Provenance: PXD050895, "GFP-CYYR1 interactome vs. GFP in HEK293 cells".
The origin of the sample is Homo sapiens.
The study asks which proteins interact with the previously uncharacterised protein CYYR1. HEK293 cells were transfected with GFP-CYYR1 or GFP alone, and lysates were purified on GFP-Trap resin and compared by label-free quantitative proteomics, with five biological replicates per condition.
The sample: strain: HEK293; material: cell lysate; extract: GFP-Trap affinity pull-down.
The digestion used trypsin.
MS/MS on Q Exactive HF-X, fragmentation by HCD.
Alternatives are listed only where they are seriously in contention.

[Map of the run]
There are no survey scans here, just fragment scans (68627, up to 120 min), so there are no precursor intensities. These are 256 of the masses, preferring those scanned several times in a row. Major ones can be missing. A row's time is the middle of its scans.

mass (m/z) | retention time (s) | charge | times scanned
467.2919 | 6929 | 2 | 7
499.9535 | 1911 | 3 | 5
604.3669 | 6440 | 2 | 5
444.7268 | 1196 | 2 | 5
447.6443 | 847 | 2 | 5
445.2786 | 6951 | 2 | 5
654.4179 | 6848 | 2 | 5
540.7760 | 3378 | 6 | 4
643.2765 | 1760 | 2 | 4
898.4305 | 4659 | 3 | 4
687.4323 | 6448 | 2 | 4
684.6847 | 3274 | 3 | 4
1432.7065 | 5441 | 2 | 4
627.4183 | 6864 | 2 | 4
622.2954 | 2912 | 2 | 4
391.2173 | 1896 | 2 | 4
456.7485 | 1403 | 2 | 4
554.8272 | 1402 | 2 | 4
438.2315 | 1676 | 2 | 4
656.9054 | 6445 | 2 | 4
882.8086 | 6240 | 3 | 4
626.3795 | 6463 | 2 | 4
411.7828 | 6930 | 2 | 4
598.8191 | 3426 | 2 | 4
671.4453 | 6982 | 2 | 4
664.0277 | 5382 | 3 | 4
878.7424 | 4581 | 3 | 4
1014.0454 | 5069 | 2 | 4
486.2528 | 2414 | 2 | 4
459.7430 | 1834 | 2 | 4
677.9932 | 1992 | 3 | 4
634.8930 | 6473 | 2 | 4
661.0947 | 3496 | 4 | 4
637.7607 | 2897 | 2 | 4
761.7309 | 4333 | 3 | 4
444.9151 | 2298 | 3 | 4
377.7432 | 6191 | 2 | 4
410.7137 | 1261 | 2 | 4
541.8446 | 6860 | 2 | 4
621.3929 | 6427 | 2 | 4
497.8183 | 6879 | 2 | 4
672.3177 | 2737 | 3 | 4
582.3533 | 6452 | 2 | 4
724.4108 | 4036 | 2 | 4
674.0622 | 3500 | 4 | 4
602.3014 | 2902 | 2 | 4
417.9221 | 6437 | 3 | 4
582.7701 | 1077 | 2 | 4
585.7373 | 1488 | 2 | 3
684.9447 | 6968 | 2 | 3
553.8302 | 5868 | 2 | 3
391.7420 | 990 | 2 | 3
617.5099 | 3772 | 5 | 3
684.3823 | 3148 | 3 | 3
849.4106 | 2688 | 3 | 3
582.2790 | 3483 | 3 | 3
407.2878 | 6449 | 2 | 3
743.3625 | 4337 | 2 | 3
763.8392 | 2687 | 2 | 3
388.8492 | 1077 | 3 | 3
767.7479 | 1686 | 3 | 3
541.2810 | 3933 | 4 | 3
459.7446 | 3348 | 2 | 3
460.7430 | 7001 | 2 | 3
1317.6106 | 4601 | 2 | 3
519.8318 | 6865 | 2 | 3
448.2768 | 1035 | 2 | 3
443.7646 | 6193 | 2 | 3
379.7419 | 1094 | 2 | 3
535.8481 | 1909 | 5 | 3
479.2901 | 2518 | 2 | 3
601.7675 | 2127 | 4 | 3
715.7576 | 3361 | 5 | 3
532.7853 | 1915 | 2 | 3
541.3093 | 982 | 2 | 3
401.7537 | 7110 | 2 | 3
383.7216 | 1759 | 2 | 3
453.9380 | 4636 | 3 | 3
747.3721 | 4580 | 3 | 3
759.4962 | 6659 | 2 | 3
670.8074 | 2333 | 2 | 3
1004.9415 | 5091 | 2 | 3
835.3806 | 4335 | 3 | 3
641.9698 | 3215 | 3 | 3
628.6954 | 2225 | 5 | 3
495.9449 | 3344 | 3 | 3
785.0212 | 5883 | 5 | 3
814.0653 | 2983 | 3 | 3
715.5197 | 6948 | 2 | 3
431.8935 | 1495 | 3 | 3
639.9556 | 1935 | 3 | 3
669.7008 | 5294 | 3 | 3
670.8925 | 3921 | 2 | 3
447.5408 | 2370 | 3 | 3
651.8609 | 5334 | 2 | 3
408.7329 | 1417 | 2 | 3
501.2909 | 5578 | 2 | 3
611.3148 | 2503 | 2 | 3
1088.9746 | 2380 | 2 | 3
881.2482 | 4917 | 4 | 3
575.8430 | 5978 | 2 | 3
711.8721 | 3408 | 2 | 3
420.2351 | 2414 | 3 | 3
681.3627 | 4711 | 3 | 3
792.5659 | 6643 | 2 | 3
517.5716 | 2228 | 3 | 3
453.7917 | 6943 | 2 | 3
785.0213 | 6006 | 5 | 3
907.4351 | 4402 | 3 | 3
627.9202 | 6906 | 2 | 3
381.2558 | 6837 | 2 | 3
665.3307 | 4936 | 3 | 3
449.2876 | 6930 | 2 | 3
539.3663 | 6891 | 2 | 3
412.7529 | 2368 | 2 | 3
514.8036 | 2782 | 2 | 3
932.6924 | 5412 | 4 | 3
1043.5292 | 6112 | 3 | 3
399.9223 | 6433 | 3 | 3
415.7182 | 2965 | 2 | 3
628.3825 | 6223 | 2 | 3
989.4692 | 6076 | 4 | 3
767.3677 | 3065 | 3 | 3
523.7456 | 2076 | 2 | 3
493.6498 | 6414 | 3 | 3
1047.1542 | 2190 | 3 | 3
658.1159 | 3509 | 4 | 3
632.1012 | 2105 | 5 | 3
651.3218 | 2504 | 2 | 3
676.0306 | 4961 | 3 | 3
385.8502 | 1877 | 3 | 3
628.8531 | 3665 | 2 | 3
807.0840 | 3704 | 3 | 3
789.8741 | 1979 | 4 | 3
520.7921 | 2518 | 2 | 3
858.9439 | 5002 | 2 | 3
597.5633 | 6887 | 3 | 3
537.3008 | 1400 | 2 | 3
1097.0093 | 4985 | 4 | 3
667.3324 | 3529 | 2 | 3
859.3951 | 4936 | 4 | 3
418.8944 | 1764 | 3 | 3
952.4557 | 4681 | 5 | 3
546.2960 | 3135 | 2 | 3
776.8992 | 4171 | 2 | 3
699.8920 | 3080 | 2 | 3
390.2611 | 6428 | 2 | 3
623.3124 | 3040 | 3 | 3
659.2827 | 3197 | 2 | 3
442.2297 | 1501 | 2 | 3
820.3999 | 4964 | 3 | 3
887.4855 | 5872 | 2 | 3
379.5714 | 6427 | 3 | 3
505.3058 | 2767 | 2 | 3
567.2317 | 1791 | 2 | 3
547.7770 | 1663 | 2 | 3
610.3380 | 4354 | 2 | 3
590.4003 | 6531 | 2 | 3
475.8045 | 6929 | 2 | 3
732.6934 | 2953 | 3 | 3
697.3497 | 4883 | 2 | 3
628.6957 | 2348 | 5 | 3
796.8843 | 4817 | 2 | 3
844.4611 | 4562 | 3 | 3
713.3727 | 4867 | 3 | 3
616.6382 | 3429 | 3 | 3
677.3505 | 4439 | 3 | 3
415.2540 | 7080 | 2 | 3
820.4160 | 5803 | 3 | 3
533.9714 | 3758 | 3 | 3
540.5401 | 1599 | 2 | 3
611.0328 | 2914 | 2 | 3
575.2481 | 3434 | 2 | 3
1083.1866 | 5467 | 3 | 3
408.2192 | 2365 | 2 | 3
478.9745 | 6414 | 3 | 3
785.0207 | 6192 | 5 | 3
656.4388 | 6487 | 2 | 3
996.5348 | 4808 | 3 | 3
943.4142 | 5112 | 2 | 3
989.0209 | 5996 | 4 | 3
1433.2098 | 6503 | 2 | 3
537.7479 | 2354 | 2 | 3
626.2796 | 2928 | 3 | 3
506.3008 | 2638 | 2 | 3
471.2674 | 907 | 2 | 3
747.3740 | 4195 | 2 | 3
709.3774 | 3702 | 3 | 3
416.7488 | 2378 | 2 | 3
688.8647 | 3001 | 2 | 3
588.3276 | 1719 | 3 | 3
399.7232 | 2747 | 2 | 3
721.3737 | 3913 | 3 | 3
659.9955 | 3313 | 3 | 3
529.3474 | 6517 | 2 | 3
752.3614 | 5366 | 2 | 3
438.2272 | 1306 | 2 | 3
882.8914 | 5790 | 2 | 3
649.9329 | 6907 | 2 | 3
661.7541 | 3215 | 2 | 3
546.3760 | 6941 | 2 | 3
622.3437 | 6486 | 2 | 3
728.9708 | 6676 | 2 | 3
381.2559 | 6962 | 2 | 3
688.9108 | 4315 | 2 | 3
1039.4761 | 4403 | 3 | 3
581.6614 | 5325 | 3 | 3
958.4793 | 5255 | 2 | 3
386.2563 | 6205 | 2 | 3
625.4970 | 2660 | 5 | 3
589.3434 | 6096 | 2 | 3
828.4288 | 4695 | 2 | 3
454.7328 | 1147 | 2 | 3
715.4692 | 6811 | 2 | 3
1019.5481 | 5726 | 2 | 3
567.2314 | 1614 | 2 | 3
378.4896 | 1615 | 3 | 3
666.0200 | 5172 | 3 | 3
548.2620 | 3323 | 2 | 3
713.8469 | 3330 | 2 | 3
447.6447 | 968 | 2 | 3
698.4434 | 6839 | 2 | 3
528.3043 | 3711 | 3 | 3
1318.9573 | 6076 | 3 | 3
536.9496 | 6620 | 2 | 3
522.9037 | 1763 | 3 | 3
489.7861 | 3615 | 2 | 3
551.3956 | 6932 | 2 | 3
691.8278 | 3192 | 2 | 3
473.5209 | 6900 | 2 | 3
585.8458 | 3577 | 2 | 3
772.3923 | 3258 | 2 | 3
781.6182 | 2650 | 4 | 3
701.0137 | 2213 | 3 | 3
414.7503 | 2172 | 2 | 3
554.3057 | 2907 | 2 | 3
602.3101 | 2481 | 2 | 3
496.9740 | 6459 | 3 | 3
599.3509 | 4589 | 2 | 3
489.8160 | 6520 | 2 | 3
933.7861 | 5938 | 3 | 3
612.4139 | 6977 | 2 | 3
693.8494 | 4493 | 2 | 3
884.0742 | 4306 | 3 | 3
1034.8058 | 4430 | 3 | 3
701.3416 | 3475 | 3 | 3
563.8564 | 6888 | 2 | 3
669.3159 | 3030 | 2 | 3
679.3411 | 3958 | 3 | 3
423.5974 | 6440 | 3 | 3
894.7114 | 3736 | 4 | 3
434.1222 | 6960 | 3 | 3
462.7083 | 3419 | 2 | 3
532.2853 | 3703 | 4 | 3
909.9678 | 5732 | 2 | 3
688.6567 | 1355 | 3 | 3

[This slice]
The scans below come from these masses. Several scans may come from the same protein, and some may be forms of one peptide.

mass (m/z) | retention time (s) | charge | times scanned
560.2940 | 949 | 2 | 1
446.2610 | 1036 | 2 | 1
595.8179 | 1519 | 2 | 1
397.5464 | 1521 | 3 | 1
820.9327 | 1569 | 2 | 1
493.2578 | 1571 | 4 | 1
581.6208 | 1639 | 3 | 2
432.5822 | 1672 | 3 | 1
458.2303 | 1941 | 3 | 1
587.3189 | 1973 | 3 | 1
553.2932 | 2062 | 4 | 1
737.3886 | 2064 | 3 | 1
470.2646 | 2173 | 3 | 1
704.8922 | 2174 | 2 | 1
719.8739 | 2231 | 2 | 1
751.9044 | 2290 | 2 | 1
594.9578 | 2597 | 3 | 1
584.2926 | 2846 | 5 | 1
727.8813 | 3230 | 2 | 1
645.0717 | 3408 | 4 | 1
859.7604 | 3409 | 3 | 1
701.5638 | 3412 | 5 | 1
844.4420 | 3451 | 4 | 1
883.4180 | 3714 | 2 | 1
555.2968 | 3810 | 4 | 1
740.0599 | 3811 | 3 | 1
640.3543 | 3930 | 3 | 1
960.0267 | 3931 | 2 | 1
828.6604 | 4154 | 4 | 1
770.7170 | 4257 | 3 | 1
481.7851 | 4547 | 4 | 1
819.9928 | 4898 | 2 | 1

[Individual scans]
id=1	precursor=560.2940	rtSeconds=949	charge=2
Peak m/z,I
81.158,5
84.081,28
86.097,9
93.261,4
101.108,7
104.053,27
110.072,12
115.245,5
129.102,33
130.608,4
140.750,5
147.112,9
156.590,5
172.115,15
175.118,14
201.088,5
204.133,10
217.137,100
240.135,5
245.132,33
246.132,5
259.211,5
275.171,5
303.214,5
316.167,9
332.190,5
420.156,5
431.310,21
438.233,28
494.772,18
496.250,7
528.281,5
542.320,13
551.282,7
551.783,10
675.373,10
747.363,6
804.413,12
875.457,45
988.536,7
Ranked matches:
* MLAEEDKRK (prob. 99%)
Assignments:
y(1)	147.112
y(2)	303.214
y(3)	431.310
y(5)	675.373
y(6)	804.413
y(7)	875.457
y(7)++	438.233
y(8)	988.536
y(8)++	494.772
b(2)	245.132
b(3)	316.167
y(1)-H2O	129.102
a(2)	217.137
precursor-H2O++	551.282
precursor-NH3++	551.783
int AE	201.088
K-NH3 immonium	84.081
L/I immonium	86.097
K immonium	101.108
M immonium	104.053

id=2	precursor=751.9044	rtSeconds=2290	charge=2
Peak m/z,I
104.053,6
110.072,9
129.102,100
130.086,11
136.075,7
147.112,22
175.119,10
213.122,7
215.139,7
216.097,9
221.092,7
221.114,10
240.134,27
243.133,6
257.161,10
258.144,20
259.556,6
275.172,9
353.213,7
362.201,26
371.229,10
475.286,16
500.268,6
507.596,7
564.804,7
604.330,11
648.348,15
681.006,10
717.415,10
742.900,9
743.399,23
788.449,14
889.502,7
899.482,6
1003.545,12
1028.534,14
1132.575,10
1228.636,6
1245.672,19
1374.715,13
Ranked matches:
* KELENTALELSQK (prob. 99%)
Assignments:
y(1)	147.112
y(2)	275.172
y(3)	362.201
y(4)	475.286
y(5)	604.330
y(6)	717.415
y(7)	788.449
y(8)	889.502
y(9)	1003.545
y(10)	1132.575
y(11)	1245.672
y(12)	1374.715
b(2)	258.144
b(3)	371.229
b(4)	500.268
b(8)	899.482
b(9)	1028.534
b(11)	1228.636
y(1)-H2O	129.102
y(1)-NH3	130.086
y(2)-H2O	257.161
b(2)-H2O	240.134
b(3)-H2O	353.213
precursor-H2O++	742.900
precursor-NH3++	743.399
int EL-CO	215.139
int NT	216.097
int EL	243.133

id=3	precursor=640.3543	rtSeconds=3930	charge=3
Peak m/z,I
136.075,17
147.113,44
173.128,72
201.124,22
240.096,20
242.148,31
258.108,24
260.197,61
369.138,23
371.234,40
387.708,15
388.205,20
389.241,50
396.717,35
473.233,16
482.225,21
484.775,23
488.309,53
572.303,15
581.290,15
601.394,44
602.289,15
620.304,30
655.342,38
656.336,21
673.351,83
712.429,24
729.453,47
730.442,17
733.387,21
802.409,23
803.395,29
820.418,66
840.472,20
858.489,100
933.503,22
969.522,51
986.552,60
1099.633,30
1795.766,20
Ranked matches:
* SLKENTFLQEQLVELK (prob. 99%)
Assignments:
y(1)	147.113
y(2)	260.197
y(3)	389.241
y(4)	488.309
y(5)	601.394
y(6)	729.453
y(7)	858.489
y(8)	986.552
y(9)	1099.633
b(2)	201.124
b(5)	572.303
b(6)	673.351
b(7)	820.418
b(8)	933.503
y(6)-NH3	712.429
y(8)-NH3	969.522
y(8)-H2O++	484.775
b(6)-H2O	655.342
b(7)-H2O	802.409
b(7)-NH3	803.395
a(2)	173.128
int QE-H2O	240.096
int LQ	242.148
int QE	258.108
int KENT	473.233

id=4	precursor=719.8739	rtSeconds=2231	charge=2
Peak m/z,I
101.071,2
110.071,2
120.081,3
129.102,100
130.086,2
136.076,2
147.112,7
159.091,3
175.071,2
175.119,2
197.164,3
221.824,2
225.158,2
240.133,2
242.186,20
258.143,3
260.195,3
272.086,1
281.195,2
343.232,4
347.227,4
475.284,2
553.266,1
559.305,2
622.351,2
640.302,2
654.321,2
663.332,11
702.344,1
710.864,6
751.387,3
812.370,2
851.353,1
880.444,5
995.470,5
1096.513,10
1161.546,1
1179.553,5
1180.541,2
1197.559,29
Ranked matches:
* LKTTDEEFQSLK (prob. 99%)
Assignments:
y(1)	147.112
y(2)	260.195
y(3)	347.227
y(4)	475.284
y(5)	622.351
y(6)	751.387
y(7)	880.444
y(8)	995.470
y(9)	1096.513
y(10)	1197.559
y(11)++	663.332
b(2)	242.186
b(3)	343.232
b(5)	559.305
b(10)	1179.553
y(1)-H2O	129.102
y(1)-NH3	130.086
y(10)-NH3	1180.541
y(11)-H2O++	654.321
b(2)-NH3	225.158
b(10)-H2O	1161.546
precursor-H2O++	710.864
Q immonium	101.071
F immonium	120.081

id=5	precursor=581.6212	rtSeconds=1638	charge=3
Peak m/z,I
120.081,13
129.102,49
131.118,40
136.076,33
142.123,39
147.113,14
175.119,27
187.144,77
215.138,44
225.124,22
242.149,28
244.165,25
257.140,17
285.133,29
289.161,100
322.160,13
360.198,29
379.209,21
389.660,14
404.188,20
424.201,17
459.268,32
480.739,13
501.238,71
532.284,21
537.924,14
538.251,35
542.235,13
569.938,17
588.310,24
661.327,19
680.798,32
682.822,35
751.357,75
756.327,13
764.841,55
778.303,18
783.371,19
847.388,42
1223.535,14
Ranked matches:
* LQHFQELGEEKDNR (prob. 99%)
Assignments:
y(1)	175.119
y(2)	289.161
y(3)	404.188
y(4)	532.284
y(5)	661.327
y(7)	847.388
y(7)++	424.201
y(8)++	480.739
y(11)++	682.822
y(12)++	751.357
y(12)+++	501.238
b(2)	242.149
b(3)	379.209
b(6)	783.371
y(5)-H2O++	322.160
b(2)-NH3	225.124
int HFQE	542.235
F immonium	120.081

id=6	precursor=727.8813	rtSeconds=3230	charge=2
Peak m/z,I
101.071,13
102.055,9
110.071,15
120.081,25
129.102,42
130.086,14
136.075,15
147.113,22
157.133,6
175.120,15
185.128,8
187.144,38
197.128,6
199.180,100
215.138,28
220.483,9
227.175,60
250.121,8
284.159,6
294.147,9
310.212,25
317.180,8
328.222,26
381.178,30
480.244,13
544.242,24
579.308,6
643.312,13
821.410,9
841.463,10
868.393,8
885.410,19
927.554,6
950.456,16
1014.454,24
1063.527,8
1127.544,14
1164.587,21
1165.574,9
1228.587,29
Ranked matches:
* ILTLENQVYSM(ox)K (prob. 99%)
Assignments:
y(1)	147.113
y(2)	294.147
y(3)	381.178
y(4)	544.242
y(5)	643.312
y(7)	885.410
y(8)	1014.454
y(9)	1127.544
y(10)	1228.587
b(2)	227.175
b(3)	328.222
y(1)-H2O	129.102
y(1)-NH3	130.086
y(3)-CH4SO	317.180
y(4)-CH4SO	480.244
y(7)-CH4SO	821.410
y(7)-NH3	868.393
y(8)-CH4SO	950.456
y(10)-CH4SO	1164.587
b(3)-H2O	310.212
a(2)	199.180
int LT-CO	187.144
int LT-H2O	197.128
int LT	215.138
Q immonium	101.071
E immonium	102.055
Y immonium	136.075

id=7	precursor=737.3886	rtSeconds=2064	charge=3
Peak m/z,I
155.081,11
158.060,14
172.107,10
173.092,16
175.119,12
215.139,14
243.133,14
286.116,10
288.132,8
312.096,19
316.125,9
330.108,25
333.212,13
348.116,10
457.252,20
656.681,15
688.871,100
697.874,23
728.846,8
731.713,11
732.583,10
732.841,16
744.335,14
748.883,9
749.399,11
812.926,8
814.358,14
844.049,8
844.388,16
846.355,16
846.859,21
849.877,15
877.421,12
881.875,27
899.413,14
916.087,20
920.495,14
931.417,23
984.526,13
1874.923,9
Ranked matches:
* LETNQKEQIESLTEVHRR (prob. 60%)
Assignments:
y(1)	175.119
y(12)++	748.883
y(13)++	812.926
y(16)++	984.526
y(16)+++	656.681
b(2)	243.133
a(2)	215.139
precursor-NH3+++	731.713

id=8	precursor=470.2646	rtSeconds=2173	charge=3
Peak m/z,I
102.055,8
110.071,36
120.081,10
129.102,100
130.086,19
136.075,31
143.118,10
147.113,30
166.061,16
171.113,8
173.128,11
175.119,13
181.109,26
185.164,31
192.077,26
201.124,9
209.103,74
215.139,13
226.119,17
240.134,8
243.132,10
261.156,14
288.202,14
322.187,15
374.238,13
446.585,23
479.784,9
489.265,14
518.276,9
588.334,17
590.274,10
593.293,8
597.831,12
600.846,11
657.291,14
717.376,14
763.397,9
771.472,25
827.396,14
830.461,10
Ranked matches:
* AHLEKLEVDLNK (prob. 99%)
Assignments:
y(1)	147.113
y(2)	261.156
y(3)	374.238
y(4)	489.265
y(5)	588.334
y(6)	717.376
y(7)	830.461
y(8)++	479.784
y(10)++	600.846
y(11)+++	446.585
b(2)	209.103
b(3)	322.187
b(4)++	226.119
b(9)++	518.276
y(1)-H2O	129.102
y(1)-NH3	130.086
a(2)	181.109
int LE-CO	215.139
int LE	243.132
E immonium	102.055
H immonium	110.071

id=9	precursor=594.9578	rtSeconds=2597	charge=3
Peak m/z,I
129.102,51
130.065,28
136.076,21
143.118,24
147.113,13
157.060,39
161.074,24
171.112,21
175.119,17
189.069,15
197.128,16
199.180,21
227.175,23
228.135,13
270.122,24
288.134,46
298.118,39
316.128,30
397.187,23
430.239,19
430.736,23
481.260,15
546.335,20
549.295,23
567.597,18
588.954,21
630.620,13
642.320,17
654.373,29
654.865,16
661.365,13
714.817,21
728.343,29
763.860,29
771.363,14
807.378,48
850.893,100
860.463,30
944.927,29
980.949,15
Ranked matches:
* QLLSQMEEKEEQYK (prob. 60%)
Assignments:
y(1)	147.113
y(11)++	714.817
y(12)++	771.363
y(1)-H2O	129.102
y(6)-NH3	807.378
b(12)-H2O++	728.343
precursor-H2O+++	588.954
Y immonium	136.076

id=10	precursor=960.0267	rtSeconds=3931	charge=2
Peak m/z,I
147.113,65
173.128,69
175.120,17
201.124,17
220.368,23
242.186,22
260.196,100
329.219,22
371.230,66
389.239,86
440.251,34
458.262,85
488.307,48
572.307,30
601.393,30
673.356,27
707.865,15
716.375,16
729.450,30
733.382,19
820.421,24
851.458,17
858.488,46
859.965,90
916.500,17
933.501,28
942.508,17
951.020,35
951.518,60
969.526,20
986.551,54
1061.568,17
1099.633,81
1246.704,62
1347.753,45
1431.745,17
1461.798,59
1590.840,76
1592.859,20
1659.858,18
The same neutral mass as scan 3, in a different charge state and at about the same time. The peaks in common include that scan's y(2), y(3), y(4), y(5), y(6), y(7), y(8) and y(9).
Ranked matches:
* SLKENTFLQEQLVELK (prob. 99%)
Assignments:
y(1)	147.113
y(2)	260.196
y(3)	389.239
y(4)	488.307
y(5)	601.393
y(6)	729.450
y(7)	858.488
y(8)	986.551
y(9)	1099.633
y(10)	1246.704
y(11)	1347.753
y(12)	1461.798
y(13)	1590.840
y(14)++	859.965
y(15)++	916.500
b(2)	201.124
b(3)	329.219
b(4)	458.262
b(5)	572.307
b(6)	673.356
b(7)	820.421
b(8)	933.501
b(9)	1061.568
b(12)	1431.745
b(12)++	716.375
b(14)	1659.858
y(2)-H2O	242.186
y(3)-H2O	371.230
y(8)-NH3	969.526
y(14)-NH3++	851.458
b(4)-H2O	440.251
b(12)-NH3++	707.865
a(2)	173.128
precursor-H2O++	951.020
precursor-NH3++	951.518

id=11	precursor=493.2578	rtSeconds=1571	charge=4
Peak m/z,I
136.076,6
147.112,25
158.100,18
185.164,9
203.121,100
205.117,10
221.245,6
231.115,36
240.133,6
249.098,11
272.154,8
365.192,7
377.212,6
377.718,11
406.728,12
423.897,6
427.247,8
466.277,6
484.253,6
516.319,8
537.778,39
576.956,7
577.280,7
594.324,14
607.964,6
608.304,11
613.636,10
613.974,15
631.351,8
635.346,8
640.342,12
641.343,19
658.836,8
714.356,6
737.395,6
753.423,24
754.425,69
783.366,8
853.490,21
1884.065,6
Against scan 5, this peptide measures about 227.16 Da heavier. The peaks in common include that scan's b(6). Shifted by that mass, divided by the ion's charge: scan 5's y(2) to 516.319 (y(4) here), y(3) to 631.351 (y(5) here), y(7)++ to 537.778 (y(9)++ here), y(8)++ to 594.324 (y(10)++ here), y(12)+++ to 576.956 (y(14)+++ here).
Ranked matches:
* LQHFQELGEEKDNRVK (prob. 90%)
Assignments:
y(1)	147.112
y(4)	516.319
y(5)	631.351
y(9)++	537.778
y(10)++	594.324
y(11)++	658.836
y(14)+++	576.956
b(6)	783.366
y(12)-NH3++	714.356

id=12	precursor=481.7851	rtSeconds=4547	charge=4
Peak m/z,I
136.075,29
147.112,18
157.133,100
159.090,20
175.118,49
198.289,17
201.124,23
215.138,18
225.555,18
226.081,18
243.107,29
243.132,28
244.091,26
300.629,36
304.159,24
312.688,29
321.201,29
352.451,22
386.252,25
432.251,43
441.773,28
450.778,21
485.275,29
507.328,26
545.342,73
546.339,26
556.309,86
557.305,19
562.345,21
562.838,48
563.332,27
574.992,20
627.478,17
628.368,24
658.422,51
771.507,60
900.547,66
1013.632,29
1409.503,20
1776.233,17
Ranked matches:
* ALKDQINQLELLLKER (prob. 99%)
Assignments:
y(1)	175.118
y(2)	304.159
y(3)	432.251
y(4)	545.342
y(5)	658.422
y(6)	771.507
y(6)++	386.252
y(7)	900.547
y(7)++	450.778
y(8)	1013.632
y(8)++	507.328
y(10)++	628.368
b(5)	556.309
y(5)-NH3++	321.201
y(7)-H2O++	441.773
y(9)-H2O++	562.345
y(9)-NH3++	562.838
a(2)	157.133
int LE-CO	215.138
int NQ	243.107
int LE	243.132
int DQ	244.091

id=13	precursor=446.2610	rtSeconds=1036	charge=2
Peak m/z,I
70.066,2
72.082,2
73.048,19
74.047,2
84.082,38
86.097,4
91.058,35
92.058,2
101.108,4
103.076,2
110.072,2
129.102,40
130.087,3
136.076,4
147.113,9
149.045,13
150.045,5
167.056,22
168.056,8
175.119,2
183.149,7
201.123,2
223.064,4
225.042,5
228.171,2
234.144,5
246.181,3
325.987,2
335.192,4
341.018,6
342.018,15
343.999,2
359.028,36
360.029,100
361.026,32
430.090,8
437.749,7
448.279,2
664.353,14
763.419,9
Ranked matches:
* KVSELTSK (prob. 90%)
Assignments:
y(1)	147.113
y(2)	234.144
y(3)	335.192
y(4)	448.279
y(6)	664.353
y(7)	763.419
b(2)	228.171
y(1)-H2O	129.102
y(1)-NH3	130.087
a(1)	101.108
precursor-NH3++	437.749
V immonium	72.082
K-NH3 immonium	84.082
L/I immonium	86.097

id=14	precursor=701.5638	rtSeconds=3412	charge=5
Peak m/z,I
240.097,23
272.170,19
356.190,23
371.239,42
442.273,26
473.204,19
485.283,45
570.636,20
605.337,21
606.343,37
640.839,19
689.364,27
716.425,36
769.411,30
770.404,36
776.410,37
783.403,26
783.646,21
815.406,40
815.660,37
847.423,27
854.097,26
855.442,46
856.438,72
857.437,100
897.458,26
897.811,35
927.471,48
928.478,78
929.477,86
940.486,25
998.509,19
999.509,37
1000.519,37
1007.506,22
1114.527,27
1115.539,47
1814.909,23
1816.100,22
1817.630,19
Ranked matches: unassigned

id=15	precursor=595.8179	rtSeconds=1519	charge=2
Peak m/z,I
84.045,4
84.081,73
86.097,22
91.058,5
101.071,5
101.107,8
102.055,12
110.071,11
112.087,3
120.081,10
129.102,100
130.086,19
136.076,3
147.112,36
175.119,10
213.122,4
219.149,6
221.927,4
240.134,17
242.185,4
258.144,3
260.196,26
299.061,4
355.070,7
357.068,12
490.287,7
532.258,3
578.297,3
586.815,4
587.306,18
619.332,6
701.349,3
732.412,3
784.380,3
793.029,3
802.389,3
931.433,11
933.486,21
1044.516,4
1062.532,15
Ranked matches:
* KESNLETELK (prob. 99%)
Assignments:
y(1)	147.112
y(2)	260.196
y(4)	490.287
y(5)	619.332
y(6)	732.412
y(8)	933.486
y(9)	1062.532
b(2)	258.144
b(6)	701.349
b(7)	802.389
b(8)	931.433
b(9)	1044.516
y(1)-H2O	129.102
y(1)-NH3	130.086
y(2)-H2O	242.185
b(2)-H2O	240.134
b(7)-H2O	784.380
a(1)	101.107
precursor-H2O++	586.815
precursor-NH3++	587.306
E-H2O immonium	84.045
K-NH3 immonium	84.081
L/I immonium	86.097
E immonium	102.055

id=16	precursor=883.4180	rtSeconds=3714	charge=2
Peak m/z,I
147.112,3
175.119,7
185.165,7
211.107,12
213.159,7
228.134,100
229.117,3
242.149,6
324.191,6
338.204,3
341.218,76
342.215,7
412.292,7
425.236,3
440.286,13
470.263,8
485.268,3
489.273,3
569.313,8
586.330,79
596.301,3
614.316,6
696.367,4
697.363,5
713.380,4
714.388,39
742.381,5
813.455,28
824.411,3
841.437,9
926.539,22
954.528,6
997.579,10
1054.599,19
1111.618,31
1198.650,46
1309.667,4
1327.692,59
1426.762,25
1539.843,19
Ranked matches:
* (pyro)-QLLSQMEEKEEQYK (prob. 90%)
Assignments:
y(1)	147.112
y(6)	824.411
b(3)	338.204
b(4)	425.236

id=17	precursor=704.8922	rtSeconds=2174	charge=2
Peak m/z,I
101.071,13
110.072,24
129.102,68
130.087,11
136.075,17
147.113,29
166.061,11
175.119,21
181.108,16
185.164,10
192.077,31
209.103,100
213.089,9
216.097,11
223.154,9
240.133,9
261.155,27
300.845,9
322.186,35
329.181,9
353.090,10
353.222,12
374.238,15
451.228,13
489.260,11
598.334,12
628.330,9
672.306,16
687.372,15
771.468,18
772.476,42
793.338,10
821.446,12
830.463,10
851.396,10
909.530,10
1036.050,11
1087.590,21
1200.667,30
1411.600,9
Same neutral mass as scan 8, in a different charge state and at about the same time. Shared peaks include scan 8's b(2), b(3), y(1), y(2), y(3), y(4) and y(7).
Ranked matches:
* AHLEKLEVDLNK (prob. 99%)
Assignments:
y(1)	147.113
y(2)	261.155
y(3)	374.238
y(4)	489.260
y(7)	830.463
y(9)	1087.590
y(10)	1200.667
b(2)	209.103
b(3)	322.186
b(4)	451.228
b(7)	821.446
y(1)-H2O	129.102
y(1)-NH3	130.087
a(2)	181.108
H immonium	110.072

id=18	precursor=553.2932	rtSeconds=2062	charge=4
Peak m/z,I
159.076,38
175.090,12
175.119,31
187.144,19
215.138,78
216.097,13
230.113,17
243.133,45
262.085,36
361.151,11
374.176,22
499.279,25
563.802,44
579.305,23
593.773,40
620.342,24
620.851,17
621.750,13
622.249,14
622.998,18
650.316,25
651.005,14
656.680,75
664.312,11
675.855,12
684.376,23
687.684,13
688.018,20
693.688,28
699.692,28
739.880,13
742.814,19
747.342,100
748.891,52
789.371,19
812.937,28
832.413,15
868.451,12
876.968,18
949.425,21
Ranked matches:
* LETNQKEQIESLTEVHRR (prob. 99%)
Assignments:
y(1)	175.119
y(8)++	499.279
y(9)++	563.802
y(10)++	620.342
y(11)++	684.376
y(12)++	748.891
y(13)++	812.937
y(14)++	876.968
y(15)+++	622.998
y(16)+++	656.680
y(17)+++	699.692
b(2)	243.133
y(11)-NH3++	675.855
y(12)-H2O++	739.880
y(14)-NH3++	868.451
a(2)	215.138
int TN	216.097
Probably mixed in: SACVPNMTER, 2+, precursor 554.25. Ions: b(2) 159.076, b(3) 262.085, b(4) 361.151, y(6) 747.342, y(8) 949.425

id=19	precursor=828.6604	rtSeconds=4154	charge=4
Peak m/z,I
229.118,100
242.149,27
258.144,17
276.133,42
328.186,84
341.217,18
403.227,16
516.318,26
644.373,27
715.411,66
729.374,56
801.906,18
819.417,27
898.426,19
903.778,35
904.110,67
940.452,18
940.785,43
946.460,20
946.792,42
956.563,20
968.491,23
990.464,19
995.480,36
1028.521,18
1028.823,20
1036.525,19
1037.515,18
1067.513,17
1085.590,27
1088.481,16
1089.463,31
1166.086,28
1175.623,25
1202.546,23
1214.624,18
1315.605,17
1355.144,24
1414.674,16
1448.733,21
Ranked matches:
* LDVFQSYQSATHEQTKAYEEQLAQLQQK (prob. 99%)
Assignments:
y(3)	403.227
y(4)	516.318
y(5)	644.373
y(6)	715.411
y(8)	956.563
y(9)	1085.590
y(10)	1214.624
y(12)	1448.733
y(17)++	1036.525
y(20)++	1166.086
y(23)++	1355.144
y(23)+++	903.778
y(24)+++	946.460
y(25)+++	995.480
y(26)+++	1028.521
b(2)	229.118
b(3)	328.186
y(2)-NH3	258.144
int QL	242.149
int FQ	276.133
y(23)+++ 13C	904.110
y(24)+++ 13C	946.792

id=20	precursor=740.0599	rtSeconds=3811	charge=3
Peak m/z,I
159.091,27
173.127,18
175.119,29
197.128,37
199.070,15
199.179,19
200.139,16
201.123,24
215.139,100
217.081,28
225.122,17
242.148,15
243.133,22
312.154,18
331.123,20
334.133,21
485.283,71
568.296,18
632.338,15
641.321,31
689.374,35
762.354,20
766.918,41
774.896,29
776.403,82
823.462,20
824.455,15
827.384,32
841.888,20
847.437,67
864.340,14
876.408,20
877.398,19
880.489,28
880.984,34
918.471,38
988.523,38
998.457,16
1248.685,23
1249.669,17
Ranked matches:
* ELSENINAVTLMKEELKEK (prob. 90%)
Assignments:
y(10)	1248.685
y(13)++	766.918
y(14)++	823.462
y(15)++	880.489
y(17)++	988.523
b(2)	243.133
b(2)-H2O	225.122
b(3)-H2O	312.154
a(2)	215.139
int SEN	331.123
y(15)++ 13C	880.984

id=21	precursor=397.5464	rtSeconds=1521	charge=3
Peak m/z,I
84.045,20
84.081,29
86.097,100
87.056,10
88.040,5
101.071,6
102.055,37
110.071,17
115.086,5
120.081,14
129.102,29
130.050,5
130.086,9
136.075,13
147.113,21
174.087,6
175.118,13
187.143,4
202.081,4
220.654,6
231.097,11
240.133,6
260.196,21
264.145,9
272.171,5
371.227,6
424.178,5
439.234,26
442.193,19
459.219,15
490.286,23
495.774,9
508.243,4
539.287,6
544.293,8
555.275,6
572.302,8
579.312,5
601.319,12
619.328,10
Same neutral mass as scan 15, in a different charge state and at about the same time. Recurring here: scan 15's y(1), y(2), y(4) and y(5).
Ranked matches:
* KESNLETELK (prob. 99%)
Assignments:
y(1)	147.113
y(2)	260.196
y(4)	490.286
y(5)	619.328
b(4)	459.219
b(5)	572.302
y(1)-H2O	129.102
y(1)-NH3	130.086
y(3)-H2O	371.227
y(5)-H2O	601.319
b(2)-H2O	240.133
b(4)-NH3	442.193
b(5)-NH3	555.275
int SN-CO	174.087
int SN	202.081
int ET	231.097
E-H2O immonium	84.045
K-NH3 immonium	84.081
L/I immonium	86.097
N immonium	87.056
E immonium	102.055

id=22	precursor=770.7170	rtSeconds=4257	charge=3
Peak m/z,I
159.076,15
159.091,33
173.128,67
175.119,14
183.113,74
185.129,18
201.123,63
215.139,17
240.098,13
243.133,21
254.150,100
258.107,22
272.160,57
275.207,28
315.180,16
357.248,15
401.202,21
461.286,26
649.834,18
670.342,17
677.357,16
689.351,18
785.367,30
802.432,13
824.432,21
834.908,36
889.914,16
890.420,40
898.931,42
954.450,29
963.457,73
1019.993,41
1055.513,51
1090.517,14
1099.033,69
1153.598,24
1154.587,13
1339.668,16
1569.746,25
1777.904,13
Ranked matches:
* ISALEQVDDWSNKFSEWKK (prob. 99%)
Assignments:
y(2)	275.207
y(3)	461.286
y(5)	677.357
y(6)	824.432
y(9)	1153.598
y(10)	1339.668
y(10)++	670.342
y(12)	1569.746
y(12)++	785.367
y(13)++	834.908
y(14)++	898.931
y(15)++	963.457
y(16)++	1019.993
y(17)++	1055.513
y(18)++	1099.033
b(2)	201.123
b(3)	272.160
y(14)-NH3++	890.420
y(18)-NH3++	1090.517
b(2)-H2O	183.113
b(3)-H2O	254.150
b(9)-NH3	954.450
a(2)	173.128
int SA	159.076
int AL	185.129
int LE-CO	215.139
int EQ-H2O	240.098
int LE	243.133
int EQ	258.107
int WK	315.180
int SALE	401.202
W immonium	159.091

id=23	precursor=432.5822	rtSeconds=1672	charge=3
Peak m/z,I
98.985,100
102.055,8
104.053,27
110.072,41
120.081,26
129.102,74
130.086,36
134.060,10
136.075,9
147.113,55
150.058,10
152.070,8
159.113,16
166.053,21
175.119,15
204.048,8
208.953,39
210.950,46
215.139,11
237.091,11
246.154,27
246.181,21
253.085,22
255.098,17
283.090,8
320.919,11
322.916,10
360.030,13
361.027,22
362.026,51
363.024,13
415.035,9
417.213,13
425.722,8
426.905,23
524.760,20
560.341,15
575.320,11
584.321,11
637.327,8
Ranked matches:
* KELEHVNLSVK (prob. 99%)
Assignments:
y(1)	147.113
y(2)	246.181
y(5)	560.341
y(10)++	584.321
b(5)	637.327
b(7)++	425.722
b(10)++	575.320
y(1)-H2O	129.102
y(1)-NH3	130.086
y(4)-NH3++	215.139
b(7)-NH3++	417.213
precursor-NH3+++	426.905
E immonium	102.055
H immonium	110.072

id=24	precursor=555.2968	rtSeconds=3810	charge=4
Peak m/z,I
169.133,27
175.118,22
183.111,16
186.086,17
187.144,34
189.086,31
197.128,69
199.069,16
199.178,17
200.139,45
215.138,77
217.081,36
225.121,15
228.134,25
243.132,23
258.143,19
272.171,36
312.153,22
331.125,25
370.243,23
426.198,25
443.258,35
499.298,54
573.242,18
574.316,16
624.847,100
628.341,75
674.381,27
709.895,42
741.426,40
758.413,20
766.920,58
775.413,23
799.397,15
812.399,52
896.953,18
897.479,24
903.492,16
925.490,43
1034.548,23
Ranked matches:
* ELSENINAVTLMKEELKEK (prob. 99%)
Assignments:
y(6)	775.413
y(7)	903.492
y(8)	1034.548
y(9)++	574.316
y(10)++	624.847
y(11)++	674.381
y(12)++	709.895
y(13)++	766.920
b(2)	243.132
b(5)	573.242
y(2)-H2O	258.143
y(7)-H2O++	443.258
y(13)-NH3++	758.413
b(2)-H2O	225.121
b(3)-H2O	312.153
a(2)	215.138
int SEN	331.125
Probably mixed in: AFAHITGGGLLENIPR, 3+, precursor 555.97. Ions: y(1) 175.118, y(2) 272.171, y(4) 499.298, y(5) 628.341, y(6) 741.426, b(9) 812.399

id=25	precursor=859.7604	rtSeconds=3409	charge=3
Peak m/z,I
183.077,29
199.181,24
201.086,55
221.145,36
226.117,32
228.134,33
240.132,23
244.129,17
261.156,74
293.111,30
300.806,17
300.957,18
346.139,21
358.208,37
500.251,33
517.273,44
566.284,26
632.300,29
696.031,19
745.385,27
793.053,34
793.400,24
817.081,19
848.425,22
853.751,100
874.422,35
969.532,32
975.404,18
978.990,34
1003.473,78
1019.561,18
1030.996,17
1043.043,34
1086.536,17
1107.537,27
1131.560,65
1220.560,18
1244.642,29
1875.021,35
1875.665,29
Ranked matches:
* EAYEKDEQINLLKEELDQQNK (prob. 99%)
Assignments:
y(2)	261.156
y(4)	517.273
y(5)	632.300
y(6)	745.385
y(7)	874.422
y(8)	1003.473
y(9)	1131.560
y(9)++	566.284
y(10)	1244.642
y(16)++	978.990
y(17)++	1043.043
b(2)	201.086
b(17)++	1030.996
y(2)-NH3	244.129
y(4)-NH3	500.251
b(2)-H2O	183.077
b(3)-H2O	346.139
b(8)-H2O	975.404
precursor-H2O+++	853.751
int IN	228.134
int YE	293.111

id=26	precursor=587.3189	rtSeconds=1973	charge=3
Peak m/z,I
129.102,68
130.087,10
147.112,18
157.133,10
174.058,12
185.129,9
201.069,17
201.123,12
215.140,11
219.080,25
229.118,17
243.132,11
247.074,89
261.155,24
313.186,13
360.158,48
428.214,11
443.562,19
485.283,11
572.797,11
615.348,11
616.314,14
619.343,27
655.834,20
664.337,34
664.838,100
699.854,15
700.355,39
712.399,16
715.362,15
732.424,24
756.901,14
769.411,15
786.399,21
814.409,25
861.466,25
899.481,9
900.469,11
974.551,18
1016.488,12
Relative to scan 2, this peptide measures about 257.14 Da heavier. The peaks in common include that scan's b(8) and y(1). Shifted by that mass: scan 2's y(3) to 619.343 (y(5) here), y(4) to 732.424 (y(6) here), y(5) to 861.466 (y(7) here), y(6) to 974.551 (y(8) here).
Ranked matches:
* KELENTALELSQKEK (prob. 90%)
Assignments:
y(1)	147.112
y(5)	619.343
y(6)	732.424
y(7)	861.466
y(8)	974.551
b(6)	715.362
b(7)	786.399
b(8)	899.481
y(1)-H2O	129.102
y(1)-NH3	130.087

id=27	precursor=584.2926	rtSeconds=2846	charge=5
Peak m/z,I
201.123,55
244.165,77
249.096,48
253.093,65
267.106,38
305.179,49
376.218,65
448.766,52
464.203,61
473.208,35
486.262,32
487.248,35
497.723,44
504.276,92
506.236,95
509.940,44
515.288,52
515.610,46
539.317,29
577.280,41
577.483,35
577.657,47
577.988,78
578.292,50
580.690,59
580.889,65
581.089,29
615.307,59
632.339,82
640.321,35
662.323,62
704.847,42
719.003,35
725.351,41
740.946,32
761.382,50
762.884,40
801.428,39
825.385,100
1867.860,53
Ranked matches:
* EHQAHVENLEADIKRSEGELQQASAK (prob. 90%)
Assignments:
y(3)	305.179
y(4)	376.218
y(5)	504.276
y(6)	632.339
y(14)+++	515.610
b(2)	267.106
b(8)++	473.208
y(2)-NH3	201.123
y(5)-H2O	486.262
y(5)-NH3	487.248
y(6)-NH3	615.307
b(2)-H2O	249.096
b(8)-H2O++	464.203
precursor-H2O^5	580.690
precursor-NH3^5	580.889
precursor-NH3^5 13C	581.089

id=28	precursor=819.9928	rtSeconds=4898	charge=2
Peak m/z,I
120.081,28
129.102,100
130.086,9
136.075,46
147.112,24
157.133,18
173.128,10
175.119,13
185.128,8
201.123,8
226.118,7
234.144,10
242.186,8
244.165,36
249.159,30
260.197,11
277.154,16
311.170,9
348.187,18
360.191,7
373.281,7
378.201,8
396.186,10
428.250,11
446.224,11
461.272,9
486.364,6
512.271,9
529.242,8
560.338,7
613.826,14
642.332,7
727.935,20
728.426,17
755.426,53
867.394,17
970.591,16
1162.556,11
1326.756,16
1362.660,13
Relative to scan 12, this peptide measures about 285.14 Da lighter. Moved by the same mass: scan 12's y(3) to 147.112 (y(1) here), y(4) to 260.197 (y(2) here), y(5) to 373.281 (y(3) here), y(6) to 486.364 (y(4) here).
Ranked matches:
* ALKDQINQLELLLK (prob. 99%)
Assignments:
y(1)	147.112
y(2)	260.197
y(3)	373.281
y(4)	486.364
y(8)	970.591
y(11)	1326.756
y(12)++	727.935
b(2)	185.128
b(4)	428.250
y(1)-H2O	129.102
y(1)-NH3	130.086
y(2)-H2O	242.186
a(2)	157.133

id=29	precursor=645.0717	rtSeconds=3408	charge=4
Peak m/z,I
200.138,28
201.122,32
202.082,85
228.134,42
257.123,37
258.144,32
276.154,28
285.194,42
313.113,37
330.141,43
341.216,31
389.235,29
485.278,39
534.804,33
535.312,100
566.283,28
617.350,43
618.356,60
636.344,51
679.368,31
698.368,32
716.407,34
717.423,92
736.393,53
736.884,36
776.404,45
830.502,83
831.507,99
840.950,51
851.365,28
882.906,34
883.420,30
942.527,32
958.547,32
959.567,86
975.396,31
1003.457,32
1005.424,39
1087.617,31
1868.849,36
Ranked matches:
* EAYEKDEQINLLKEELDQQNK (prob. 60%)
Assignments:
y(8)	1003.457
y(9)++	566.283
y(11)++	679.368
y(12)++	736.393
b(8)-H2O	975.396

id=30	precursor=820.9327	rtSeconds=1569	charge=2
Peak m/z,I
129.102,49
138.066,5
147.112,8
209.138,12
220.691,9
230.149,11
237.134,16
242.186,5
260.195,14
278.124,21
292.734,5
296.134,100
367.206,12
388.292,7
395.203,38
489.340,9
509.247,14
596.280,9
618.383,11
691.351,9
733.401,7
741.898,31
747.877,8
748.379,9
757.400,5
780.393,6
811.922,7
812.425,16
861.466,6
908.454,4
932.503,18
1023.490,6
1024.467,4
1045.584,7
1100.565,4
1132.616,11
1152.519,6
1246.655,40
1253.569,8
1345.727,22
Ranked matches:
* SAHVNSLAQDETKLK (prob. 99%)
Assignments:
y(1)	147.112
y(2)	260.195
y(3)	388.292
y(4)	489.340
y(5)	618.383
y(6)	733.401
y(7)	861.466
y(8)	932.503
y(9)	1045.584
y(10)	1132.616
y(11)	1246.655
y(12)	1345.727
y(13)++	741.898
b(3)	296.134
b(4)	395.203
b(5)	509.247
b(6)	596.280
b(8)	780.393
b(9)	908.454
b(10)	1023.490
b(11)	1152.519
b(12)	1253.569
b(14)++	747.877
y(1)-H2O	129.102
y(2)-H2O	242.186
b(3)-H2O	278.124
a(4)	367.206
precursor-H2O++	811.922
precursor-NH3++	812.425
int HV-CO	209.138
int TK	230.149
int HV	237.134
b(14)++ 13C	748.379

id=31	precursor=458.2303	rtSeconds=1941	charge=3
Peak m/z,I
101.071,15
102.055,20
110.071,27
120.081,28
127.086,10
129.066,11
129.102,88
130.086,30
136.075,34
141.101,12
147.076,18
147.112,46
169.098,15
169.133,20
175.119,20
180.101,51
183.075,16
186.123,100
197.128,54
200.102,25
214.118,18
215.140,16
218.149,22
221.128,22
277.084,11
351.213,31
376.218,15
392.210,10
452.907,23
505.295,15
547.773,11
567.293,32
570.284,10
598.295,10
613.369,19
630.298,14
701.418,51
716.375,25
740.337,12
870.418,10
Ranked matches:
* IM(ox)ELEDHITQK (prob. 90%)
Assignments:
y(1)	147.112
y(3)	376.218
y(7)	870.418
y(10)++	630.298
y(1)-H2O	129.102
y(1)-NH3	130.086
y(3)-NH3++	180.101
y(9)-H2O++	547.773
b(2)-CH4SO	197.128
Q immonium	101.071
E immonium	102.055
H immonium	110.071

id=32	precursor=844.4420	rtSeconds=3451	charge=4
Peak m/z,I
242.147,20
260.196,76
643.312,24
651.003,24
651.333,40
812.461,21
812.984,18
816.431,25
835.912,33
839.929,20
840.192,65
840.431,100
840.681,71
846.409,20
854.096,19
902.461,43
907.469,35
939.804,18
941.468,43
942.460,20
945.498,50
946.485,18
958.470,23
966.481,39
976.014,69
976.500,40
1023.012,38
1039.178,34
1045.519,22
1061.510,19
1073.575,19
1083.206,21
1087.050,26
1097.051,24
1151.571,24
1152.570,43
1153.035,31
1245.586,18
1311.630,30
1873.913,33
Ranked matches:
* KLNQQAEELQEIHEIQLQEKEQEVAELK (prob. 90%)
Assignments:
y(2)	260.196
y(7)	816.431
y(8)	945.498
y(9)	1073.575
y(15)++	907.469
y(16)++	976.014
y(16)+++	651.003
y(18)++	1097.051
b(8)	941.468
b(11)	1311.630
b(15)++	902.461
b(16)++	966.481
b(17)++	1023.012
b(18)++	1087.050
b(19)++	1151.571
b(26)+++	1039.178
y(19)-NH3++	1152.570
precursor-H2O++++	839.929
precursor-NH3++++	840.192
int LQ	242.147
y(16)+++ 13C	651.333

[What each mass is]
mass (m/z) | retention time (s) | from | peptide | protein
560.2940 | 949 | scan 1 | MLAEEDKRK | GOLGA4
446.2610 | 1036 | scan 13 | KVSELTSK | GOLGA4
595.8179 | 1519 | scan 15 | KESNLETELK | GOLGA4
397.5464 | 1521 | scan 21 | KESNLETELK | GOLGA4
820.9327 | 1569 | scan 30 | SAHVNSLAQDETKLK | GOLGA4
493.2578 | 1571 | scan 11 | LQHFQELGEEKDNRVK | GOLGA4
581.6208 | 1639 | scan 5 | LQHFQELGEEKDNR | GOLGA4
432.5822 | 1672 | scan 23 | KELEHVNLSVK | GOLGA4
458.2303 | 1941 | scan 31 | IM(ox)ELEDHITQK | GOLGA4
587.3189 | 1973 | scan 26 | KELENTALELSQKEK | GOLGA4
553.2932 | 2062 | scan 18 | LETNQKEQIESLTEVHRR | GOLGA4
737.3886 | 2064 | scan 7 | LETNQKEQIESLTEVHRR (uncertain) | GOLGA4, if the peptide is right
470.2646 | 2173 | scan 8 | AHLEKLEVDLNK | GOLGA4
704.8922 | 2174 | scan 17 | AHLEKLEVDLNK | GOLGA4
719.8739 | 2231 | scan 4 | LKTTDEEFQSLK | GOLGA4
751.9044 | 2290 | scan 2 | KELENTALELSQK | GOLGA4
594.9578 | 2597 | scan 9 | QLLSQMEEKEEQYK (uncertain) | GOLGA4, if the peptide is right
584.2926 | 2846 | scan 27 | EHQAHVENLEADIKRSEGELQQASAK | GOLGA4
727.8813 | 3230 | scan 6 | ILTLENQVYSM(ox)K | GOLGA4
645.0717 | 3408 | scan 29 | EAYEKDEQINLLKEELDQQNK (uncertain) | GOLGA4, if the peptide is right
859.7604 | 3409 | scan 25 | EAYEKDEQINLLKEELDQQNK | GOLGA4
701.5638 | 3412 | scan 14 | unlabelled | -
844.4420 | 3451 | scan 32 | KLNQQAEELQEIHEIQLQEKEQEVAELK | GOLGA4
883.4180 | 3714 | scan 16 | (pyro)-QLLSQMEEKEEQYK | GOLGA4
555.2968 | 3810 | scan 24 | ELSENINAVTLMKEELKEK | GOLGA4
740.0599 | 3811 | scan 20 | ELSENINAVTLMKEELKEK | GOLGA4
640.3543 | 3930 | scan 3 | SLKENTFLQEQLVELK | GOLGA4
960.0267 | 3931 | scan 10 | SLKENTFLQEQLVELK | GOLGA4
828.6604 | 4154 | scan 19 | LDVFQSYQSATHEQTKAYEEQLAQLQQK | GOLGA4
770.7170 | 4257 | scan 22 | ISALEQVDDWSNKFSEWKK | GOLGA4
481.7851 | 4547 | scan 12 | ALKDQINQLELLLKER | GOLGA4
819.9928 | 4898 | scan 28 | ALKDQINQLELLLK | GOLGA4

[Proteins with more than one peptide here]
- Scans 1, 2, 3, 4, 5, 6, 8, 10, 11, 12, 13, 15, 16, 17, 18, 19, 20, 21, 22, 23, 24, 25, 26, 27, 28, 30, 31 and 32: 24 peptides of Golgin subfamily A member 4 (GOLGA4, Q13439). These scans cover residues 753-768, 774-827, 983-997, 1021-1038, 1050-1077, 1119-1189, 1347-1365, 1429-1447, 1473-1493, 1512-1521, 1527-1537, 1566-1581, 1587-1598, 1606-1616 and 1654-1667 of its 2230 residues. Scans 7, 9 and 29 may belong here too.